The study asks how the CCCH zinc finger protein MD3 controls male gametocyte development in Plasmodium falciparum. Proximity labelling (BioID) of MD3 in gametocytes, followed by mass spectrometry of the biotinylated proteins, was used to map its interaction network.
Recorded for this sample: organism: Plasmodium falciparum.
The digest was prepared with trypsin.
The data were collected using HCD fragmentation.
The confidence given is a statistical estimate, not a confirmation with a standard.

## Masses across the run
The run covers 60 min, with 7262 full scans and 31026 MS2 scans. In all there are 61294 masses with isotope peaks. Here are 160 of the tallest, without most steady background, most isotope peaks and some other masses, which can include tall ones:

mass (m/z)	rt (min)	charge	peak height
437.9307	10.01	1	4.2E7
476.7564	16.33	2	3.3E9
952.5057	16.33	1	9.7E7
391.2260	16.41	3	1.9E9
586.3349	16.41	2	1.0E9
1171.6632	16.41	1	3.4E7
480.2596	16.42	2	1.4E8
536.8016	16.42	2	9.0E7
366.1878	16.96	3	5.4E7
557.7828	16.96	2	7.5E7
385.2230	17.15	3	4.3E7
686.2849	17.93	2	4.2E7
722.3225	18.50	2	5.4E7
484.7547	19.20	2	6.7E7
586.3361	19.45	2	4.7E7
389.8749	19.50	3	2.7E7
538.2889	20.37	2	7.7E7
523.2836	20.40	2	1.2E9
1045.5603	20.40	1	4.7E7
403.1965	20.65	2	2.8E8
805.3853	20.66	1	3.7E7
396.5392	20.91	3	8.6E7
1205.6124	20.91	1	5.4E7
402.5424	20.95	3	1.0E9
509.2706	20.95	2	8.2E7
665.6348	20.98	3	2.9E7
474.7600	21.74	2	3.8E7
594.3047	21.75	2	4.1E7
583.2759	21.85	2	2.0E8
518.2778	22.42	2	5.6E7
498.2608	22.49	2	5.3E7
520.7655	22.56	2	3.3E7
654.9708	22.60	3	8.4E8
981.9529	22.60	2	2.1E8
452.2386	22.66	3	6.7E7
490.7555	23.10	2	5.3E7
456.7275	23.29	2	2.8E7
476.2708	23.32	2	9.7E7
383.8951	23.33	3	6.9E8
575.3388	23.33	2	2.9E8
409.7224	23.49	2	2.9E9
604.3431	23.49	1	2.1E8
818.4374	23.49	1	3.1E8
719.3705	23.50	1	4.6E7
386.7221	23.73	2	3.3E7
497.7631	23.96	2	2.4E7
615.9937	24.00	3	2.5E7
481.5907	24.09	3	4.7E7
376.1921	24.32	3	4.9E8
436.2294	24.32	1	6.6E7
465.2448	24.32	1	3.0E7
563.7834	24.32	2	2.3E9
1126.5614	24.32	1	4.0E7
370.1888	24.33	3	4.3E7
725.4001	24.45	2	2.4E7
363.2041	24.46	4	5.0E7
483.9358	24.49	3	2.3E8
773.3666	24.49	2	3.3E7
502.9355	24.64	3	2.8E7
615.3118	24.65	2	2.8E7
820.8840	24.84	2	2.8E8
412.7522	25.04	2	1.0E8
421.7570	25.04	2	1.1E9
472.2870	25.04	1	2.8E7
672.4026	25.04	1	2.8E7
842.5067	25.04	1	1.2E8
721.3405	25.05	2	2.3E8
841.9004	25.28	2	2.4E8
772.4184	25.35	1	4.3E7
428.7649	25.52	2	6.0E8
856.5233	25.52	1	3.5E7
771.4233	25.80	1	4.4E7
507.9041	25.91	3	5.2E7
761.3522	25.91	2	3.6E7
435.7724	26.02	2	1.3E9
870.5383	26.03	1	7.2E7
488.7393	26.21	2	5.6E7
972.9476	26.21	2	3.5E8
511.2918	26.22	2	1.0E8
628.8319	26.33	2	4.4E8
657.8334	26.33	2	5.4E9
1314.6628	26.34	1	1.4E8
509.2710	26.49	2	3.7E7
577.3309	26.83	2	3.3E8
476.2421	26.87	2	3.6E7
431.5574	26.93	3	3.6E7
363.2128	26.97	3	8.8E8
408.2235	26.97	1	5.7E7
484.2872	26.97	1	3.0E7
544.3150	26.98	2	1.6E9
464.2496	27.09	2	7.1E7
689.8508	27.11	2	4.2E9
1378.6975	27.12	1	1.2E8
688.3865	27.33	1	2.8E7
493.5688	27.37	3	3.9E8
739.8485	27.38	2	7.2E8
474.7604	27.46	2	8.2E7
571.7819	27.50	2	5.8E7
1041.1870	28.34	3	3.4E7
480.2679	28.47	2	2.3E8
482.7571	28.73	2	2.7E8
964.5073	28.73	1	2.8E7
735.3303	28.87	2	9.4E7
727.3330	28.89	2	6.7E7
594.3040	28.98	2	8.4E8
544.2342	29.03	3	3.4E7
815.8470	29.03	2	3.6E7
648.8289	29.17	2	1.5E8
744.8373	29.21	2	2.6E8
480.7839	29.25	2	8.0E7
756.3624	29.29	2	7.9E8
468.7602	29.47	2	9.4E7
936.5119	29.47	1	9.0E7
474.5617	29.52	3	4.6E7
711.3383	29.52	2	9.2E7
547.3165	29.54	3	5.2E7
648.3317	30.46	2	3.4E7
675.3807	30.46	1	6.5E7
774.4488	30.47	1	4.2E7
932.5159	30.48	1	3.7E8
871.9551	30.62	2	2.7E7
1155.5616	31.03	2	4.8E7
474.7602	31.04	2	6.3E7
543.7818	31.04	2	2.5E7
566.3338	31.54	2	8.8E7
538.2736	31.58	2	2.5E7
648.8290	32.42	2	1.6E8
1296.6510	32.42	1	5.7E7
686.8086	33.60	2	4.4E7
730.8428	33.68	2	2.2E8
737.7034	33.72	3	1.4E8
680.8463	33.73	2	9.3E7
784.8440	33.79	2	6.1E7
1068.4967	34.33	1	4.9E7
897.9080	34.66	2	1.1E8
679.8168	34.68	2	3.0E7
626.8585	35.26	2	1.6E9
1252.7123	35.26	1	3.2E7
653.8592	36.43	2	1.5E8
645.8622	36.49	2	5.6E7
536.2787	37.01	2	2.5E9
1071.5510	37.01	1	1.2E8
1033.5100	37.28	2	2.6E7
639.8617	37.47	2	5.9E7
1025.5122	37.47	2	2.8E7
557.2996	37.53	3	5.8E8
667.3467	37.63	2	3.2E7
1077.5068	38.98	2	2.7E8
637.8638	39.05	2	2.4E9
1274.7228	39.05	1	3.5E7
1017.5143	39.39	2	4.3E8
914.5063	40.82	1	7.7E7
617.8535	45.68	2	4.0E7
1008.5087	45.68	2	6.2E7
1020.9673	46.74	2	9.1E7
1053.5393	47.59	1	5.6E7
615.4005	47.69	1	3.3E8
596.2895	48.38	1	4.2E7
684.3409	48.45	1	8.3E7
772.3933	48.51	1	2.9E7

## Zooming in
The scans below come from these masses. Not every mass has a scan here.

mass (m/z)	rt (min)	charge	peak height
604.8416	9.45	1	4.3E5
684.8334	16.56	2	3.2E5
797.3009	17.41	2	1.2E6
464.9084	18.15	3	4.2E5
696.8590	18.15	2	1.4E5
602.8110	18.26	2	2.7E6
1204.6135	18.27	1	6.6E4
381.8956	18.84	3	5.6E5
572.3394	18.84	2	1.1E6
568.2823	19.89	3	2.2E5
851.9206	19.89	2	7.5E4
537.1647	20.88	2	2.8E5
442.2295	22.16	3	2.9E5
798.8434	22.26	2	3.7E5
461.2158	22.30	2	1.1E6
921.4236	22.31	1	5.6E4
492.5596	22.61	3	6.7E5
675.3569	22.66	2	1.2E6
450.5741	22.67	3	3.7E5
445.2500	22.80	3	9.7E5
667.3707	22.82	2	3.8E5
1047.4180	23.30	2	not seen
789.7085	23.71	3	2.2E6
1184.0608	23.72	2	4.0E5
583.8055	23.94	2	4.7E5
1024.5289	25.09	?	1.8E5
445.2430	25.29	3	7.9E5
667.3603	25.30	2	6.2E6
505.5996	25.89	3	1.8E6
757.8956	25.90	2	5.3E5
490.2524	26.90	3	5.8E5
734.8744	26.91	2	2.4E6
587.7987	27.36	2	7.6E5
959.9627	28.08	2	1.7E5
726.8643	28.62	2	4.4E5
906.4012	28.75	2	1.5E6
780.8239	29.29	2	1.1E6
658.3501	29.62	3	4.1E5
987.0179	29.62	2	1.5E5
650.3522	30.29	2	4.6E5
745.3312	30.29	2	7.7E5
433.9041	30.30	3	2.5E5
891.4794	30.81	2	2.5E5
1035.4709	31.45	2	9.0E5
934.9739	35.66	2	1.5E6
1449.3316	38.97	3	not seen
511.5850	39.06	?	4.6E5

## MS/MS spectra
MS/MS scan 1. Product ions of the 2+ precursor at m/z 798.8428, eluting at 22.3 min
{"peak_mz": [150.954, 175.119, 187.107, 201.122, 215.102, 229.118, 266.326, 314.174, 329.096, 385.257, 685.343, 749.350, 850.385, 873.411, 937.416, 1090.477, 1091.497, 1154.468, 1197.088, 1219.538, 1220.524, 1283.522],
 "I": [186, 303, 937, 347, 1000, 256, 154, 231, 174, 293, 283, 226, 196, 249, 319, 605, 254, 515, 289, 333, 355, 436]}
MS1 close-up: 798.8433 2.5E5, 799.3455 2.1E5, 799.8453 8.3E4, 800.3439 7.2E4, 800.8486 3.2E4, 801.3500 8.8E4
Assignment: DVVEGC[+57.0215]STGM[+15.9949]C[+57.0215]PLR
Confidence in the match: 0.99
Ions assigned: 175.119 [y1], 187.107 [a2], 201.122 [internal VE-28], 215.102 [b2], 229.118 [internal VE], 314.174 [b3], 385.257 [y3], 685.343 [y6-64], 749.350 [y6], 850.385 [y7], 937.416 [y8], 1090.477 [y10-64], 1154.468 [y10], 1283.522 [y11]

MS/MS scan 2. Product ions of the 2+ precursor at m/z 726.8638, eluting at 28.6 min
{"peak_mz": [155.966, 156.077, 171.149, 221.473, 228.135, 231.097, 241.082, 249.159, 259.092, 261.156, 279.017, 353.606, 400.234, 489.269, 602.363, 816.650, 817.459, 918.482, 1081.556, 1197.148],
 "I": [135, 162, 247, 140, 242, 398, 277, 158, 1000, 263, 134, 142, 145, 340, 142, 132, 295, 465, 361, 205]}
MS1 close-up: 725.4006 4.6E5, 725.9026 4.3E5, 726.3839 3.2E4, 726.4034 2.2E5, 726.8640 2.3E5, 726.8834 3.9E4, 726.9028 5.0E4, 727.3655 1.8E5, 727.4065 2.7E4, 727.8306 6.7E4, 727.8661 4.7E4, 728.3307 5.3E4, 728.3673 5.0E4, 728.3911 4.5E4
Assignment: EEIYTTNLDINK
Confidence in the match: 0.90
Ions assigned: 228.135 [internal NL], 231.097 [a2], 241.082 [b2-18], 259.092 [b2], 261.156 [y2], 489.269 [y4], 918.482 [y8], 1081.556 [y9]

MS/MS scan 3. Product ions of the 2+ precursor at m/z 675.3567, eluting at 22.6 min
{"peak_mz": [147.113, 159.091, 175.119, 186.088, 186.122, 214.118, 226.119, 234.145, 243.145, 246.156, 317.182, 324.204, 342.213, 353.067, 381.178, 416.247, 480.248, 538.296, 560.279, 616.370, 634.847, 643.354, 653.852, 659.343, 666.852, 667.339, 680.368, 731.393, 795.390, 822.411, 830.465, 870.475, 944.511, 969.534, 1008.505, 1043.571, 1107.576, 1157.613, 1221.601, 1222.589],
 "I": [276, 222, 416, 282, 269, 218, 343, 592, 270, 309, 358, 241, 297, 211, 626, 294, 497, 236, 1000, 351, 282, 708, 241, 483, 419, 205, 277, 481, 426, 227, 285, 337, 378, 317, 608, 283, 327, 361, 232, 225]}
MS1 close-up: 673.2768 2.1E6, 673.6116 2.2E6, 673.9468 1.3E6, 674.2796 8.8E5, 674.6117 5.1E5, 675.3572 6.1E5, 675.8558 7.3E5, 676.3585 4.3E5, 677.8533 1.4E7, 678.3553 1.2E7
Assignment: KNVNVDSIVM[+15.9949]SK
Confidence in the match: 0.99
Ions assigned: 147.113 [y1], 186.122 [internal NV-28], 214.118 [internal NV], 226.119 [b2-17], 234.145 [y2], 243.145 [b2], 317.182 [y3-64], 324.204 [b3-18], 342.213 [b3], 381.178 [y3], 416.247 [y4-64], 480.248 [y4], 538.296 [b5-17], 616.370 [y6-64], 666.852 [p-17^2+], 680.368 [y6], 731.393 [y7-64], 795.390 [y7], 830.465 [y8-64], 870.475 [b8], 969.534 [b9], 1008.505 [y9], 1043.571 [y10-64], 1107.576 [y10], 1157.613 [y11-64], 1221.601 [y11]

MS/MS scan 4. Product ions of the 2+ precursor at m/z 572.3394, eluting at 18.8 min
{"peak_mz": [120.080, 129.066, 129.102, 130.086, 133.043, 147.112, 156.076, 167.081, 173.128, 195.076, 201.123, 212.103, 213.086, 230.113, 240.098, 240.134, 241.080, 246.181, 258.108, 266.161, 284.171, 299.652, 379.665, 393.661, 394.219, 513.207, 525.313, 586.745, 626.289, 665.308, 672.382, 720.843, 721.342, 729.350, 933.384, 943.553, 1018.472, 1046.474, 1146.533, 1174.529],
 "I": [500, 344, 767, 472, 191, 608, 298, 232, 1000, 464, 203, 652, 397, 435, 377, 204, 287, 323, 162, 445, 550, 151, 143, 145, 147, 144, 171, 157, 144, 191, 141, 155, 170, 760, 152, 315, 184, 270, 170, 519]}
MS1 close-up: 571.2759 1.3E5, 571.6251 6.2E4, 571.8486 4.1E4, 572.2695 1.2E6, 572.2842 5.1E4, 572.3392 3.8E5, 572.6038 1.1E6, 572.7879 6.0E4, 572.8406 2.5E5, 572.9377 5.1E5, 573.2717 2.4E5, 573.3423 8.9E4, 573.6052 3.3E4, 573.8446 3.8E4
Assignment: SIEKNNIVVK
Confidence in the match: 0.90
Ions assigned: 129.102 [y1-18], 130.086 [y1-17], 147.112 [y1], 173.128 [a2], 201.123 [b2], 246.181 [y2], 943.553 [y8]

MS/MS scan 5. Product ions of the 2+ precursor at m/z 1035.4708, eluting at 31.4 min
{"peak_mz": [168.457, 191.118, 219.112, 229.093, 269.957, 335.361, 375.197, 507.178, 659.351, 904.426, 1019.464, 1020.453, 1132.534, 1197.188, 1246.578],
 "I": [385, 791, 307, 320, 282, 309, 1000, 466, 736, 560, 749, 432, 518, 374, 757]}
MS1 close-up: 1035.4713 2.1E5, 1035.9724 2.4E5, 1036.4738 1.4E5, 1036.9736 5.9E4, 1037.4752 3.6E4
Assignment: AFYNNDVNIDNMGNINNK
Confidence in the match: 0.90
Ions assigned: 191.118 [a2], 219.112 [b2], 229.093 [internal NN], 375.197 [y3], 507.178 [internal YNND], 659.351 [y6], 904.426 [y8], 1019.464 [y9], 1132.534 [y10], 1246.578 [y11]

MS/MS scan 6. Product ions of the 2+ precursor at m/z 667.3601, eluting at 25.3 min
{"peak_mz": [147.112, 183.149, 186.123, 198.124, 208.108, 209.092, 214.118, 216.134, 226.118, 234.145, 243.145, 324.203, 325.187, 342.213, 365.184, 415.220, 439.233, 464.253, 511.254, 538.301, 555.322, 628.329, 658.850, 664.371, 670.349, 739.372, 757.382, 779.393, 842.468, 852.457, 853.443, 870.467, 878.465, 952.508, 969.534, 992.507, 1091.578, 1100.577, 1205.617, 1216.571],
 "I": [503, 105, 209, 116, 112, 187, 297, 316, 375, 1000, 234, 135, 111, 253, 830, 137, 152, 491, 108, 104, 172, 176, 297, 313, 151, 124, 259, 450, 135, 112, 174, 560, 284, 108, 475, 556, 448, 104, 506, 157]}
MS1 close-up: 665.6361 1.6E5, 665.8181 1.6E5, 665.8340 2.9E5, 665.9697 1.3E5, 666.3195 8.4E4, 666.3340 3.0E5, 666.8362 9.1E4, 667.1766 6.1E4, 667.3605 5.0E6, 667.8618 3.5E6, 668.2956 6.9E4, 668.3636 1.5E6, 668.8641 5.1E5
Against scan 3, this peptide measures about 15.99 Da lighter. Shared peaks include that scan's b2, b3, b8, b9, y1 and y2. Shifted by that mass: that scan's y3 to 365.184, y4 to 464.253, y6 to 664.371, y7 to 779.393, y9 to 992.507.
Assignment: KNVNVDSIVMSK
Confidence in the match: 0.99
Ions assigned: 147.112 [y1], 186.123 [internal NV-28], 214.118 [internal NV], 216.134 [y2-18], 226.118 [b2-17], 234.145 [y2], 243.145 [b2], 324.203 [b3-18], 325.187 [b3-17], 342.213 [b3], 365.184 [y3], 415.220 [internal VDSI], 439.233 [b4-17], 464.253 [y4], 538.301 [b5-17], 555.322 [b5], 658.850 [p-17^2+], 664.371 [y6], 670.349 [b6], 739.372 [b7-18], 757.382 [b7], 779.393 [y7], 842.468 [a8], 852.457 [b8-18], 853.443 [b8-17], 870.467 [b8], 878.465 [y8], 952.508 [b9-17], 969.534 [b9], 992.507 [y9], 1091.578 [y10], 1100.577 [b10], 1205.617 [y11]

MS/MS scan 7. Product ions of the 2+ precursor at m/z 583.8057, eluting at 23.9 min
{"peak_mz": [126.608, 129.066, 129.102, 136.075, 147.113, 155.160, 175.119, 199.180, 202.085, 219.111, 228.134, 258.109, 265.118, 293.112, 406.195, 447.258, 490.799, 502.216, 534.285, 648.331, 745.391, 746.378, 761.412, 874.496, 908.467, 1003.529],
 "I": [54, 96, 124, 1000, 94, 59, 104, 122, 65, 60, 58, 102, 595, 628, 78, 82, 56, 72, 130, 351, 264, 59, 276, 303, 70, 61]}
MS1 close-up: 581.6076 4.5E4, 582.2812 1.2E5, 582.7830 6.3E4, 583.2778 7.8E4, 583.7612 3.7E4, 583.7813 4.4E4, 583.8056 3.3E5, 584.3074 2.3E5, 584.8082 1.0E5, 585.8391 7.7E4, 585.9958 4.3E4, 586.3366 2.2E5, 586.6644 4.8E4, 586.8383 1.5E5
Assignment: YEIINSSNVK
Confidence in the match: 0.99
Ions assigned: 129.102 [y1-18], 136.075 [immonium Y], 147.113 [y1], 228.134 [internal IN], 265.118 [a2], 293.112 [b2], 406.195 [b3], 447.258 [y4], 534.285 [y5], 648.331 [y6], 761.412 [y7], 874.496 [y8], 1003.529 [y9]

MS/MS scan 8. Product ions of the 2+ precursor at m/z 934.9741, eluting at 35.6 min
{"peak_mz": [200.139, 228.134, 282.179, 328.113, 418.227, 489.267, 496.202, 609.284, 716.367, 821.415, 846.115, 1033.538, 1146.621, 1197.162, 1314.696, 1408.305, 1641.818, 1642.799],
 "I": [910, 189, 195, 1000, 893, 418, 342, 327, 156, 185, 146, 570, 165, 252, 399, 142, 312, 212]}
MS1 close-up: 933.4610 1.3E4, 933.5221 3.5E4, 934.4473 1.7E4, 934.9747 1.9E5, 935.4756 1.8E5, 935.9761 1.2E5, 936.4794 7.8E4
Assignment: NIPDDPAIVSMNIAPSSK
Confidence in the match: 0.90
Ions assigned: 200.139 [a2], 228.134 [b2], 282.179 [internal PAI], 328.113 [internal PDD], 418.227 [y4], 489.267 [y5], 496.202 [internal PDDPA], 609.284 [internal PDDPAI], 821.415 [y16^2+], 1033.538 [y10], 1146.621 [y11], 1314.696 [y13], 1641.818 [y16]

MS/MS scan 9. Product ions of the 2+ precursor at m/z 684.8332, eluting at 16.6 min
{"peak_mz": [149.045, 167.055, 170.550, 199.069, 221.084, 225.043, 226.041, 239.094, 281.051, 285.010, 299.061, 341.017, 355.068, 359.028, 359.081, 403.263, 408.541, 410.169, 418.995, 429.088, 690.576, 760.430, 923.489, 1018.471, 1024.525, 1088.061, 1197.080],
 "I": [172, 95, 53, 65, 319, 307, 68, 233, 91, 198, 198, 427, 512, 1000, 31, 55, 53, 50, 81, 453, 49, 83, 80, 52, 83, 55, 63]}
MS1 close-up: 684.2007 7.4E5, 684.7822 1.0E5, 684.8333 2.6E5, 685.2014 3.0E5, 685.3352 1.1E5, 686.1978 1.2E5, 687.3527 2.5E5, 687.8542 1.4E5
Assignment: ESQTYDELKQK
Confidence in the match: 0.80
Ions assigned: 199.069 [b2-18], 403.263 [y3], 760.430 [y6], 923.489 [y7], 1024.525 [y8]

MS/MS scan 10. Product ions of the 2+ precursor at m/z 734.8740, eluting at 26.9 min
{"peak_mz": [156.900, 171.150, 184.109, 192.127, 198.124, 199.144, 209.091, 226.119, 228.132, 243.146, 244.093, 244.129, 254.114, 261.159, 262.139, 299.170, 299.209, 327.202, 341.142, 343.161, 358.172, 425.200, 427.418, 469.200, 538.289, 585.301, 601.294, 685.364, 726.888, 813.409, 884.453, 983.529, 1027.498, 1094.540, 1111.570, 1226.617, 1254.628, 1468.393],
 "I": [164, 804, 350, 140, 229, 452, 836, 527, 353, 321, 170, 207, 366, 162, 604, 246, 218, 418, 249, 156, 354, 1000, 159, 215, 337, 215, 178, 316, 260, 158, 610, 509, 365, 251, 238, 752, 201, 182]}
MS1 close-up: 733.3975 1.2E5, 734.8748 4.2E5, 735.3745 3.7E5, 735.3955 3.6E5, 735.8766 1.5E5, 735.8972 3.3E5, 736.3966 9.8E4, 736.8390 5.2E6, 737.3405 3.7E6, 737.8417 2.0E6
Assignment: NKDQVAQFIYDK
Confidence in the match: 0.99
Ions assigned: 226.119 [b2-17], 243.146 [b2], 244.093 [internal DQ], 244.129 [y2-18], 261.159 [internal FI], 262.139 [y2], 299.170 [internal QVA], 341.142 [b3-17], 343.161 [internal DQV], 358.172 [b3], 425.200 [y3], 469.200 [b4-17], 538.289 [y4], 585.301 [b5], 685.364 [y5], 813.409 [y6], 884.453 [y7], 983.529 [y8], 1094.540 [y9-17], 1111.570 [y9], 1226.617 [y10]

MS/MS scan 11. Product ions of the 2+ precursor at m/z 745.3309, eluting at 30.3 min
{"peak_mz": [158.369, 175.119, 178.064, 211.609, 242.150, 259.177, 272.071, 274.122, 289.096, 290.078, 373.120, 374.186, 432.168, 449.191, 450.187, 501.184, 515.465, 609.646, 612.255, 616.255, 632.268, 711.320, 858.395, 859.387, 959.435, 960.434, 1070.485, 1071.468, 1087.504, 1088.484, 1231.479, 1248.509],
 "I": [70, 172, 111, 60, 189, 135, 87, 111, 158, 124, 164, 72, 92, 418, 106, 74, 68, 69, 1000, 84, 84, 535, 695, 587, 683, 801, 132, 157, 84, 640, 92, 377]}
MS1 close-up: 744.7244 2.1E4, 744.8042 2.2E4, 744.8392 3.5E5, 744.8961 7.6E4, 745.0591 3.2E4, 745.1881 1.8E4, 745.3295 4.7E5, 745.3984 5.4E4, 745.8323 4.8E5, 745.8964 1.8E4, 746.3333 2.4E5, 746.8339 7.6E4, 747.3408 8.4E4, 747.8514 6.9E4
Assignment: AGLC[+57.0215]Q[+0.9840]TFVYGGC[+57.0215]R
Confidence in the match: 0.95
Ions assigned: 175.119 [y1], 242.150 [b3], 274.122 [internal LC[+57.0215]], 290.078 [internal C[+57.0215]Q[+0.9840]], 432.168 [y4-17], 449.191 [y4], 612.255 [y5], 616.255 [y10-17^2+], 632.268 [b6], 711.320 [y6], 858.395 [y7], 959.435 [y8], 960.434 [y8 isotope], 1070.485 [y9-18], 1071.468 [y9-17], 1088.484 [y9], 1231.479 [y10-17], 1248.509 [y10]

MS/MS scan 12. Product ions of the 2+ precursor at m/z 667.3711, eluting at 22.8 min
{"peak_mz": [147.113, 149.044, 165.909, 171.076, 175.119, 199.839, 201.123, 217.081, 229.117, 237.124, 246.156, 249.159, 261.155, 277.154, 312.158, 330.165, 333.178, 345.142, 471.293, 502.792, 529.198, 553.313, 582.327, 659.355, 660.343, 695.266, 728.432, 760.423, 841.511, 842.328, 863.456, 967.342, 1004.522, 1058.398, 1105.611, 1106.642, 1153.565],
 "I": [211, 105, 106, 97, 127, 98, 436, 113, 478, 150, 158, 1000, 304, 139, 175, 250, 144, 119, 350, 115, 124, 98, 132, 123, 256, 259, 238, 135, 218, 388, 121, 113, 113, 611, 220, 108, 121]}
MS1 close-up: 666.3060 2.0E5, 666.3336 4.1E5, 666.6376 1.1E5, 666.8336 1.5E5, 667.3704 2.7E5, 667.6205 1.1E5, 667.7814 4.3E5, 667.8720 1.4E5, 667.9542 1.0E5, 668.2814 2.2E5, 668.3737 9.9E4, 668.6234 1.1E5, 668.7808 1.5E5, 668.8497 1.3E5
Assignment: VETYLKEPINK
Confidence in the match: 0.99
Ions assigned: 147.113 [y1], 201.123 [a2], 229.117 [b2], 249.159 [internal YL-28], 261.155 [y2], 277.154 [internal YL], 312.158 [b3-18], 330.165 [b3], 471.293 [y4], 502.792 [y8^2+], 553.313 [y9^2+], 582.327 [y5-18], 728.432 [y6], 841.511 [y7], 863.456 [b7], 1105.611 [y9]

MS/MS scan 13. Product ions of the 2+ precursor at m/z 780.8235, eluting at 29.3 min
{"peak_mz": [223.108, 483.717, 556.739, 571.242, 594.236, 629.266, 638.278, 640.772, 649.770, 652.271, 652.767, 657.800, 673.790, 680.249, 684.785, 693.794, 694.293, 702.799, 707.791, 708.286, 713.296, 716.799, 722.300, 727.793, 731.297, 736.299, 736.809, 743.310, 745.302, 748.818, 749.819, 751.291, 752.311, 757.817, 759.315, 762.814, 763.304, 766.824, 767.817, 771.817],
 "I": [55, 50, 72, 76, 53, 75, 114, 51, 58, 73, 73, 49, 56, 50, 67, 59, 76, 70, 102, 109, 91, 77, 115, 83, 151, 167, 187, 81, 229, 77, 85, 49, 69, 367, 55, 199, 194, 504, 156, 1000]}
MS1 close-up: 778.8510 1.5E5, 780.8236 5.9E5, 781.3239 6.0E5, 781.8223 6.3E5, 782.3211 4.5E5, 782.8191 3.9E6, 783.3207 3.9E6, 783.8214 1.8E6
Assignment: unidentified

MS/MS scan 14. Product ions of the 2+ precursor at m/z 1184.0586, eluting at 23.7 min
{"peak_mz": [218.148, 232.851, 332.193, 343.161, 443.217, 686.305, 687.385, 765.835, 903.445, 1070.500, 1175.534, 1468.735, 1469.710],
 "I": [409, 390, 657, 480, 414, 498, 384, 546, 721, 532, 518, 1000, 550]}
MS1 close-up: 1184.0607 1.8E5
Assignment: LDNEVDNVHNNSISENIQNAK
Confidence in the match: 0.90
Ions assigned: 218.148 [y2], 332.193 [y3], 343.161 [b3], 443.217 [y4-17], 686.305 [b6], 687.385 [y6], 903.445 [y8], 1175.534 [p-17^2+], 1468.735 [y13]

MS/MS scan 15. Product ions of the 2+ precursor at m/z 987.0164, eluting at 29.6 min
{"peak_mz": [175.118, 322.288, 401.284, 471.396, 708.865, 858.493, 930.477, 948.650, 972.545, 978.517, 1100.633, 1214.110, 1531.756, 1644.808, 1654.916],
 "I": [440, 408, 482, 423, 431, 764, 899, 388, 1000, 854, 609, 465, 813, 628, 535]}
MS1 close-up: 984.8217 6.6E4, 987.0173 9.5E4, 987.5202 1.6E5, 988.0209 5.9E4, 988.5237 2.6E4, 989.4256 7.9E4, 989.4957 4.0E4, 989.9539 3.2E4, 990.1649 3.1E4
Assignment: ISQLDSDNKNLENTLIR
Confidence in the match: 0.99
Ions assigned: 175.118 [y1], 401.284 [y3], 708.865 [y12^2+], 858.493 [y7], 930.477 [y16^2+], 972.545 [y8], 978.517 [p-17^2+], 1100.633 [y9], 1531.756 [y13]

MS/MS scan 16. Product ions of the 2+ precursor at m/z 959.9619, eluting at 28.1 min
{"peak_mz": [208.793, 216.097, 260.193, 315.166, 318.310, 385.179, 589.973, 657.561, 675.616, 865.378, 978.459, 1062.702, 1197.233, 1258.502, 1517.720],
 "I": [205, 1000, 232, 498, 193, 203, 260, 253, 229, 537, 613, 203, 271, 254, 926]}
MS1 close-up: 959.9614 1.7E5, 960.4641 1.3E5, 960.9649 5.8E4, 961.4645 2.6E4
Assignment: TNVSPTNNIIEC[+57.0215]NSDLK
Confidence in the match: 0.90
Ions assigned: 216.097 [b2], 260.193 [y2], 315.166 [b3], 385.179 [b4-17], 865.378 [y7], 978.459 [y8], 1517.720 [y13]

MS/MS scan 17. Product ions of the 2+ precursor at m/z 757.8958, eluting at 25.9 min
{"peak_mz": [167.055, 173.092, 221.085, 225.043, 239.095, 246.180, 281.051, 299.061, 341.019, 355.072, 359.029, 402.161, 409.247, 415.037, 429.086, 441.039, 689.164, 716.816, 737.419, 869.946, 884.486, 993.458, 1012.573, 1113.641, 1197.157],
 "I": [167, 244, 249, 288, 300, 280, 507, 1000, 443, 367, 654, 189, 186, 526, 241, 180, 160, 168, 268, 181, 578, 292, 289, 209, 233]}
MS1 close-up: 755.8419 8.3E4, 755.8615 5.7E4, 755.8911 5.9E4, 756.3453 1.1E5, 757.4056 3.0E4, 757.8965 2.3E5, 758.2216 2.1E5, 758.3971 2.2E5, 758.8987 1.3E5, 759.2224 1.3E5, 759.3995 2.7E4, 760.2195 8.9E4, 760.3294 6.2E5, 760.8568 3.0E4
Assignment: ATNDTKFTNLYVK
Confidence in the match: 0.99
Ions assigned: 173.092 [b2], 246.180 [y2], 402.161 [b4], 409.247 [y3], 737.419 [y6], 884.486 [y7], 993.458 [b9], 1012.573 [y8], 1113.641 [y9]

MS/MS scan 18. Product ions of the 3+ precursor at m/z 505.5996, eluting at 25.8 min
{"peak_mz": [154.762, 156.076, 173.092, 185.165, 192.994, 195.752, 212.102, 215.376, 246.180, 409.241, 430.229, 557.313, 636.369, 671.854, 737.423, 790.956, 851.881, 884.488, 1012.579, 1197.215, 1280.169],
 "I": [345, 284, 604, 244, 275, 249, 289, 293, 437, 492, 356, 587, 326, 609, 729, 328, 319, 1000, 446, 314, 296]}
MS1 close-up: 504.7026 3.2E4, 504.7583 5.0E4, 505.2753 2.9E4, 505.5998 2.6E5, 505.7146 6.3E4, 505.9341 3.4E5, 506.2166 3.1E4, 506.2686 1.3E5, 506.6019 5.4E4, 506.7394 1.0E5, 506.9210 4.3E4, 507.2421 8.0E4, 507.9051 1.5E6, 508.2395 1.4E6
The same neutral mass as scan 17, in a different charge state and at about the same time. The peaks in common include that scan's b2, y2, y3, y6, y7 and y8.
Assignment: ATNDTKFTNLYVK
Confidence in the match: 0.99
Ions assigned: 173.092 [b2], 246.180 [y2], 409.241 [y3], 557.313 [y9^2+], 636.369 [y5], 671.854 [y11^2+], 737.423 [y6], 884.488 [y7], 1012.579 [y8]

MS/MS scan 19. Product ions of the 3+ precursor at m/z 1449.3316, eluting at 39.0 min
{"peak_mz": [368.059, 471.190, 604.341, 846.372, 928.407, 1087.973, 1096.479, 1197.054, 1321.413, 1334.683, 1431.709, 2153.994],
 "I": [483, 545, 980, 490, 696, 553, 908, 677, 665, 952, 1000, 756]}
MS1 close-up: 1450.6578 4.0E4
Assignment: IVNNAFDQNKISSIEMVSYEM[+15.9949]DEN[+0.9840]KSTNFVNSDTVFAK
Confidence in the match: 0.10
Alternatives: IVNNAFDQNKISSIEMVSYEM[+15.9949]DENKSTN[+0.9840]FVNSDTVFAK, probability 0.10; IVNNAFDQNKISSIEMVSYEM[+15.9949]DENKSTNFVN[+0.9840]SDTVFAK, probability 0.10; IVN[+0.9840]NAFDQNKISSIEMVSYEM[+15.9949]DENKSTNFVNSDTVFAK, probability 0.05
Ions assigned under the best match: 1087.973 [y19-18^2+], 1431.709 [b13]

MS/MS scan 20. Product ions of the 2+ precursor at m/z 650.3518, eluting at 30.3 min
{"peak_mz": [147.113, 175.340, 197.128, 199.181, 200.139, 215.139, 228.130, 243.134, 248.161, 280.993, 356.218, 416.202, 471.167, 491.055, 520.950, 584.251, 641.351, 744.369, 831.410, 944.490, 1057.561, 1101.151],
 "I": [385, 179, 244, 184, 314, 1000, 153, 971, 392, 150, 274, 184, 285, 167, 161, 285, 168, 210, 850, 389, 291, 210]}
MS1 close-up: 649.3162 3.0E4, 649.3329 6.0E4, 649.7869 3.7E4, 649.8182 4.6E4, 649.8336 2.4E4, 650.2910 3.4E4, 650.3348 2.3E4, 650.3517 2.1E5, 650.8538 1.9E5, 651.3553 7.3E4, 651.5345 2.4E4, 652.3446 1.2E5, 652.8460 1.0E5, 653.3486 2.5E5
Assignment: ELLLSHDMITK
Confidence in the match: 0.99
Ions assigned: 147.113 [y1], 215.139 [a2], 243.134 [b2], 248.161 [y2], 356.218 [b3], 416.202 [y7^2+], 471.167 [internal SHDM], 641.351 [p-18^2+], 744.369 [y6], 831.410 [y7], 944.490 [y8], 1057.561 [y9]

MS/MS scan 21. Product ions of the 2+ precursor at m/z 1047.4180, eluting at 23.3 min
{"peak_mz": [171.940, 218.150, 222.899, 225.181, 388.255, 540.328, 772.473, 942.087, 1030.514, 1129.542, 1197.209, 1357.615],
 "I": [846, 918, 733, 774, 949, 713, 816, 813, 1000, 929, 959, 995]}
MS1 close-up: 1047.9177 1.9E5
Assignment: YDNDNDNNNYDGYEGIAK
Confidence in the match: 0.60
Ions assigned: 218.150 [y2], 388.255 [y4], 1357.615 [y12]

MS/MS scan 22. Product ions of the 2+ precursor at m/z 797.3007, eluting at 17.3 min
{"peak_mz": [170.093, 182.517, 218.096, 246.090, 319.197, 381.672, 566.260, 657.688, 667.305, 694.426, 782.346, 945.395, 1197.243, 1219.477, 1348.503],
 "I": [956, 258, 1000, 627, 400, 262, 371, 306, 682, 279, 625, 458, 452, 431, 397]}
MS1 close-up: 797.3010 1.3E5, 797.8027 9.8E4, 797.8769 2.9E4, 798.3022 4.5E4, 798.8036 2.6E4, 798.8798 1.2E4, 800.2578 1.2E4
Assignment: NMENC[+57.0215]YDTSC[+57.0215]ATK
Confidence in the match: 0.99
Ions assigned: 218.096 [a2], 246.090 [b2], 319.197 [y3], 566.260 [y5], 667.305 [y6], 945.395 [y8], 1219.477 [y10], 1348.503 [y11]

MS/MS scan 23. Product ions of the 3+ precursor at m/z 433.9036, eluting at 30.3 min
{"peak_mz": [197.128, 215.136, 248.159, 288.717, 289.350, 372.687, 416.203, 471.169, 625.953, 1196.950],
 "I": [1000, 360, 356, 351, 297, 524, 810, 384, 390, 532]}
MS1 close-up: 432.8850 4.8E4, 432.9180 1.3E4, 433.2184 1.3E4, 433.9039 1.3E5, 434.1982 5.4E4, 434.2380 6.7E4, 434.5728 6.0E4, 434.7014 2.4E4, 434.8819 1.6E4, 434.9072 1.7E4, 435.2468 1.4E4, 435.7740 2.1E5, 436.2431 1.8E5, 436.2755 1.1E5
Assignment: ELLLSHDMITK
Confidence in the match: 0.90
Ions assigned: 215.136 [a2], 248.159 [y2], 372.687 [y6^2+], 416.203 [y7^2+], 471.169 [internal SHDM]

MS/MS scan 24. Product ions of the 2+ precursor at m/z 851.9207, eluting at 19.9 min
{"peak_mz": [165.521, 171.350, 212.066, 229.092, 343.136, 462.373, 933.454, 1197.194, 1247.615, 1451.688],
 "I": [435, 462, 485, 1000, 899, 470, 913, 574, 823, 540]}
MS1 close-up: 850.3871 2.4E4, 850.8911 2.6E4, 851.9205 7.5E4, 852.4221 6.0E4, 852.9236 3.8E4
Assignment: NNNISNISNNDLDKK
Confidence in the match: 0.90
Ions assigned: 212.066 [b2-17], 229.092 [b2], 343.136 [b3], 933.454 [y8], 1247.615 [y11]

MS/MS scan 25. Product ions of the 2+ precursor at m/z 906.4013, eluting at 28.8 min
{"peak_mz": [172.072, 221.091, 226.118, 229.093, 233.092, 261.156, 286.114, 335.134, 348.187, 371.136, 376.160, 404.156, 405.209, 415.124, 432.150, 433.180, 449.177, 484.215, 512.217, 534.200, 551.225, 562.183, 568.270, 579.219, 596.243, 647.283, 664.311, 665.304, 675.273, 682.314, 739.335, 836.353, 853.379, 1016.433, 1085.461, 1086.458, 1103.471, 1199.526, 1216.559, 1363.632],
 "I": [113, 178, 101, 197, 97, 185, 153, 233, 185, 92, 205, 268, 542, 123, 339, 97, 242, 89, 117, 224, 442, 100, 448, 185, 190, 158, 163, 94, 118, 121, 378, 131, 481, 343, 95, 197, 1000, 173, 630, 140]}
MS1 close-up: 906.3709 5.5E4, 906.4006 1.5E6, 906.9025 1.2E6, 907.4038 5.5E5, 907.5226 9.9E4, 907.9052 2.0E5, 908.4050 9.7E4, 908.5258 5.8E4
Assignment: YGNNFLSYNGNYGSNK
Confidence in the match: 0.99
Ions assigned: 172.072 [internal GN], 221.091 [b2], 229.093 [internal NN], 261.156 [y2], 286.114 [internal GNN], 335.134 [b3], 348.187 [y3], 376.160 [internal NNF], 405.209 [y4], 432.150 [b4-17], 433.180 [internal GNNF], 449.177 [b4], 568.270 [y5], 579.219 [b5-17], 596.243 [b5], 664.311 [y6-18], 682.314 [y6], 739.335 [y7], 836.353 [y8-17], 853.379 [y8], 1016.433 [y9], 1085.461 [y10-18], 1086.458 [y10-17], 1103.471 [y10], 1199.526 [y11-17], 1216.559 [y11], 1363.632 [y12]

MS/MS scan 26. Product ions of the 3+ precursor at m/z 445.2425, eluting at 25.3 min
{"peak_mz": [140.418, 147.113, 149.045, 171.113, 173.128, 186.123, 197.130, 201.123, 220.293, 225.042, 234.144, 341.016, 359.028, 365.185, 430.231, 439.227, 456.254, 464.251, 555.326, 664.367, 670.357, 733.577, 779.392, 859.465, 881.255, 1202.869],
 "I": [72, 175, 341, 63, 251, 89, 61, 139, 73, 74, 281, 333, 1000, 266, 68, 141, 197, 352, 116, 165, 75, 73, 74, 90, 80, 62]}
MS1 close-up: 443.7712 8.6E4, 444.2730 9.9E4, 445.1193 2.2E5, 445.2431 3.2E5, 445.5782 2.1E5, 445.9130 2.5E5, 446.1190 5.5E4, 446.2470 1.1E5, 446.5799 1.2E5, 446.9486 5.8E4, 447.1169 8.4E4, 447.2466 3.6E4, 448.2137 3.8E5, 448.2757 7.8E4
Same neutral mass as scan 6, at another charge and at about the same time. The peaks in common include that scan's b5, b6, y1, y2, y3, y4, y6 and y7.
Assignment: KNVNVDSIVMSK
Confidence in the match: 0.99
Ions assigned: 147.113 [y1], 234.144 [y2], 365.185 [y3], 439.227 [b4-17], 456.254 [b4], 464.251 [y4], 555.326 [b5], 664.367 [y6], 670.357 [b6], 779.392 [y7]

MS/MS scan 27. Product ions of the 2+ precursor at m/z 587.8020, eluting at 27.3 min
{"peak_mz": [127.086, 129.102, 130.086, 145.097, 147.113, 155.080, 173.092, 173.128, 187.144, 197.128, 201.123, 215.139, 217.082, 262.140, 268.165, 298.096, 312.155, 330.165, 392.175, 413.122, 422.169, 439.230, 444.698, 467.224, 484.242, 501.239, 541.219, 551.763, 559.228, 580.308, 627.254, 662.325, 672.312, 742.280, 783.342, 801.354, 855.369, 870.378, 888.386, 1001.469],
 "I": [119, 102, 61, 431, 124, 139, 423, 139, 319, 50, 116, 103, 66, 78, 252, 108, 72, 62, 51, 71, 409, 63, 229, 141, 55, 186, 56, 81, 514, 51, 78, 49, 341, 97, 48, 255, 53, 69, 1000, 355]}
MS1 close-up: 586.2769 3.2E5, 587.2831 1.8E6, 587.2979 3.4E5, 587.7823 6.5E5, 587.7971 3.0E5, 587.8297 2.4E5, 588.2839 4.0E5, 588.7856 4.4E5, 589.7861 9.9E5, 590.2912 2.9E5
Assignment: SLIELENNDK
Confidence in the match: 0.85
Ions assigned: 129.102 [y1-18], 130.086 [y1-17], 147.113 [y1], 173.128 [a2], 201.123 [b2], 262.140 [y2]

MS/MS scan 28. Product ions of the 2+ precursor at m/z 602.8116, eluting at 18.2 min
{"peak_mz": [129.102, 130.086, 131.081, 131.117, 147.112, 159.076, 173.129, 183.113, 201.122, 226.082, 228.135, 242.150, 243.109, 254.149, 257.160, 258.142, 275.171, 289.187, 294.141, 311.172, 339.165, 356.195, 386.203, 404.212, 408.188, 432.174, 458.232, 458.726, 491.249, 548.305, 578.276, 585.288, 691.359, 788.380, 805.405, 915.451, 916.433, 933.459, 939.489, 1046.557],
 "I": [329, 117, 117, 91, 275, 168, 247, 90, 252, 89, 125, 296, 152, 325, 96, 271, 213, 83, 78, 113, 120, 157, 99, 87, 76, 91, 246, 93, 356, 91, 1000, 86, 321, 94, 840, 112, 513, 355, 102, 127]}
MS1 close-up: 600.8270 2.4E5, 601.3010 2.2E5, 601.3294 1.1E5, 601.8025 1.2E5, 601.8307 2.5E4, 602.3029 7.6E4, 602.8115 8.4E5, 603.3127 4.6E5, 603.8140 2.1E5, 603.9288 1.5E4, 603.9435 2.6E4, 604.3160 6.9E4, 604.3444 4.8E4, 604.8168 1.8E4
Assignment: ASIQNISSEQK
Confidence in the match: 0.99
Ions assigned: 129.102 [y1-18], 130.086 [y1-17], 131.081 [a2], 147.112 [y1], 159.076 [b2], 173.129 [internal SI-28], 183.113 [internal SI-18], 201.122 [internal SI], 228.135 [internal NI], 242.150 [internal IQ], 243.109 [internal QN], 254.149 [b3-18], 257.160 [y2-18], 258.142 [y2-17], 275.171 [y2], 356.195 [internal IQN], 386.203 [y3-18], 404.212 [y3], 432.174 [internal SSEQ], 458.232 [y8-18^2+], 458.726 [y8-17^2+], 491.249 [y4], 578.276 [y5], 691.359 [y6], 788.380 [y7-17], 805.405 [y7], 915.451 [y8-18], 916.433 [y8-17], 933.459 [y8], 1046.557 [y9]

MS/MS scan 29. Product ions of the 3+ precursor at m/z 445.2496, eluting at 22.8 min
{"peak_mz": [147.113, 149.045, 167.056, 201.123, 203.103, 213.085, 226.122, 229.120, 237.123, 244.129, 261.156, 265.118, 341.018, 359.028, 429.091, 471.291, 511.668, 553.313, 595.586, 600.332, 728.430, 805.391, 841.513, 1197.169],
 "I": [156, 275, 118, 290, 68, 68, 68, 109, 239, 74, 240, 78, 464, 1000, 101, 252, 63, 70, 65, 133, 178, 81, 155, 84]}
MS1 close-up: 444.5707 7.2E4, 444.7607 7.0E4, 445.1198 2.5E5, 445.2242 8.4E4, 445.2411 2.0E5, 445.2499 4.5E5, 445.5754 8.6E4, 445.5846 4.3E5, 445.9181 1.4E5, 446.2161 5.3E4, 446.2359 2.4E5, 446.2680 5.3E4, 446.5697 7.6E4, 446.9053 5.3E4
Same neutral mass as scan 12, at another charge and at about the same time. Recurring here: scan 12's b2, y1, y2, y4, y6, y7 and y9^2+.
Assignment: VETYLKEPINK
Confidence in the match: 0.99
Ions assigned: 147.113 [y1], 201.123 [a2], 229.120 [b2], 244.129 [y2-17], 261.156 [y2], 471.291 [y4], 553.313 [y9^2+], 600.332 [y5], 728.430 [y6], 841.513 [y7]

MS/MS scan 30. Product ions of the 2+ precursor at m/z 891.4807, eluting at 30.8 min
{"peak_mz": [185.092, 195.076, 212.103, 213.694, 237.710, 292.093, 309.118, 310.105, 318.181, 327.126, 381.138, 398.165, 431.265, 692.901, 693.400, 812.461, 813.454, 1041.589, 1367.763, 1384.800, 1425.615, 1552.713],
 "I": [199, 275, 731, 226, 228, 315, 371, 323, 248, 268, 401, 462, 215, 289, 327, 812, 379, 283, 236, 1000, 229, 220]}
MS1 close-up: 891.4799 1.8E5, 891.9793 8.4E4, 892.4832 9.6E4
Assignment: NPDAPFVTKPGNILNGK
Confidence in the match: 0.90
Ions assigned: 195.076 [b2-17], 212.103 [b2], 309.118 [b3-18], 310.105 [b3-17], 318.181 [y3], 327.126 [b3], 381.138 [b4-17], 398.165 [b4], 431.265 [y4], 692.901 [y13^2+], 693.400 [y13^2+ isotope], 812.461 [y8], 1041.589 [y10], 1367.763 [y13-17], 1384.800 [y13]

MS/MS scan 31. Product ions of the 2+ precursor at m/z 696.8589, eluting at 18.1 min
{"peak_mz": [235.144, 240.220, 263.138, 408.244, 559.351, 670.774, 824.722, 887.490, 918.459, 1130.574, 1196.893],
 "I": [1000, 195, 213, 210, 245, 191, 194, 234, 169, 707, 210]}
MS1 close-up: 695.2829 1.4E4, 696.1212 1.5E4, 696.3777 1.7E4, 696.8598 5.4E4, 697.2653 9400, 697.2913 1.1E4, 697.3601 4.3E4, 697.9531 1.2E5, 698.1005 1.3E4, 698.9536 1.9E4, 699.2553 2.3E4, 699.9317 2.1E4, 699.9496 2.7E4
Assignment: YVNEDNVGNLKK
Confidence in the match: 0.90
Ions assigned: 235.144 [a2], 263.138 [b2], 559.351 [y5], 887.490 [y8], 1130.574 [y10]

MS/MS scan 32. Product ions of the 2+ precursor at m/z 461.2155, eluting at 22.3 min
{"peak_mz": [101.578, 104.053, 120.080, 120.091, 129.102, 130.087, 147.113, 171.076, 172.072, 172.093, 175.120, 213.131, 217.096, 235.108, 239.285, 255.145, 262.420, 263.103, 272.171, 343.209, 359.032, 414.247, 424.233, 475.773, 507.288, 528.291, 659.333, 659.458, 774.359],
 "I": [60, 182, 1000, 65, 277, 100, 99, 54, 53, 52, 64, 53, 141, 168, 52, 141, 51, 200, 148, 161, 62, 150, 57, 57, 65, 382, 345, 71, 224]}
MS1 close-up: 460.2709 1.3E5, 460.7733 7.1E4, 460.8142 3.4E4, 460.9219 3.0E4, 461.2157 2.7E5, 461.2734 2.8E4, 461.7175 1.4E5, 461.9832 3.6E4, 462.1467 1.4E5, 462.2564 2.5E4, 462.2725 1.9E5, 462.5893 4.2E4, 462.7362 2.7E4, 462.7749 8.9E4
Assignment: FDMNAAPR
Confidence in the match: 0.99
Ions assigned: 104.053 [immonium M], 120.080 [immonium F], 175.120 [y1], 235.108 [a2], 255.145 [y2-17], 263.103 [b2], 272.171 [y2], 343.209 [y3], 414.247 [y4], 528.291 [y5], 659.333 [y6], 774.359 [y7]

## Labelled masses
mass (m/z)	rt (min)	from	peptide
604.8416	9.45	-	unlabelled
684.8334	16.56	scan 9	ESQTYDELKQK (uncertain)
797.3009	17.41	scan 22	NMENC[+57.0215]YDTSC[+57.0215]ATK
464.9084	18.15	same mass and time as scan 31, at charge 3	YVNEDNVGNLKK
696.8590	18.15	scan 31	YVNEDNVGNLKK
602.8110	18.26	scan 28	ASIQNISSEQK
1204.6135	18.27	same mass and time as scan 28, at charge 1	ASIQNISSEQK
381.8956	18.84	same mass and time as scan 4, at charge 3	SIEKNNIVVK
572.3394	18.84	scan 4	SIEKNNIVVK
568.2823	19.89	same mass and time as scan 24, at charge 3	NNNISNISNNDLDKK
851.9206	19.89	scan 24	NNNISNISNNDLDKK
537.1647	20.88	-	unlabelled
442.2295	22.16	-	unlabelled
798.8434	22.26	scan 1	DVVEGC[+57.0215]STGM[+15.9949]C[+57.0215]PLR
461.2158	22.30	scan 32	FDMNAAPR
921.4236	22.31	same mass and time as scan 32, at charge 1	FDMNAAPR
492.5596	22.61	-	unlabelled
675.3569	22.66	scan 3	KNVNVDSIVM[+15.9949]SK
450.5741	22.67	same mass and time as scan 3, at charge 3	KNVNVDSIVM[+15.9949]SK
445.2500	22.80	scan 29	VETYLKEPINK
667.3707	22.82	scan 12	VETYLKEPINK
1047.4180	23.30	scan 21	YDNDNDNNNYDGYEGIAK (uncertain)
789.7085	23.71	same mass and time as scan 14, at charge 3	LDNEVDNVHNNSISENIQNAK
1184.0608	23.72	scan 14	LDNEVDNVHNNSISENIQNAK
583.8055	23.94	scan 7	YEIINSSNVK
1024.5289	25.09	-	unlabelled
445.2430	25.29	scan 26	KNVNVDSIVMSK
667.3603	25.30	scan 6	KNVNVDSIVMSK
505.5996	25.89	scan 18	ATNDTKFTNLYVK
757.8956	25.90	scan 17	ATNDTKFTNLYVK
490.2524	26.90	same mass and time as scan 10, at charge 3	NKDQVAQFIYDK
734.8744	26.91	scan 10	NKDQVAQFIYDK
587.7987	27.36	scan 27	SLIELENNDK
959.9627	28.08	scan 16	TNVSPTNNIIEC[+57.0215]NSDLK
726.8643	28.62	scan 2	EEIYTTNLDINK
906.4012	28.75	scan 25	YGNNFLSYNGNYGSNK
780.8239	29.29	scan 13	unlabelled
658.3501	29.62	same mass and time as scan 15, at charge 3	ISQLDSDNKNLENTLIR
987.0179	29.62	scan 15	ISQLDSDNKNLENTLIR
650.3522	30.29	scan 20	ELLLSHDMITK
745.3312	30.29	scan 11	AGLC[+57.0215]Q[+0.9840]TFVYGGC[+57.0215]R
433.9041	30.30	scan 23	ELLLSHDMITK
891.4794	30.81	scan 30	NPDAPFVTKPGNILNGK
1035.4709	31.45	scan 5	AFYNNDVNIDNMGNINNK
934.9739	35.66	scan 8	NIPDDPAIVSMNIAPSSK
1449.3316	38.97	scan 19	IVNNAFDQNKISSIEMVSYEM[+15.9949]DEN[+0.9840]KSTNFVNSDTVFAK (only a guess)
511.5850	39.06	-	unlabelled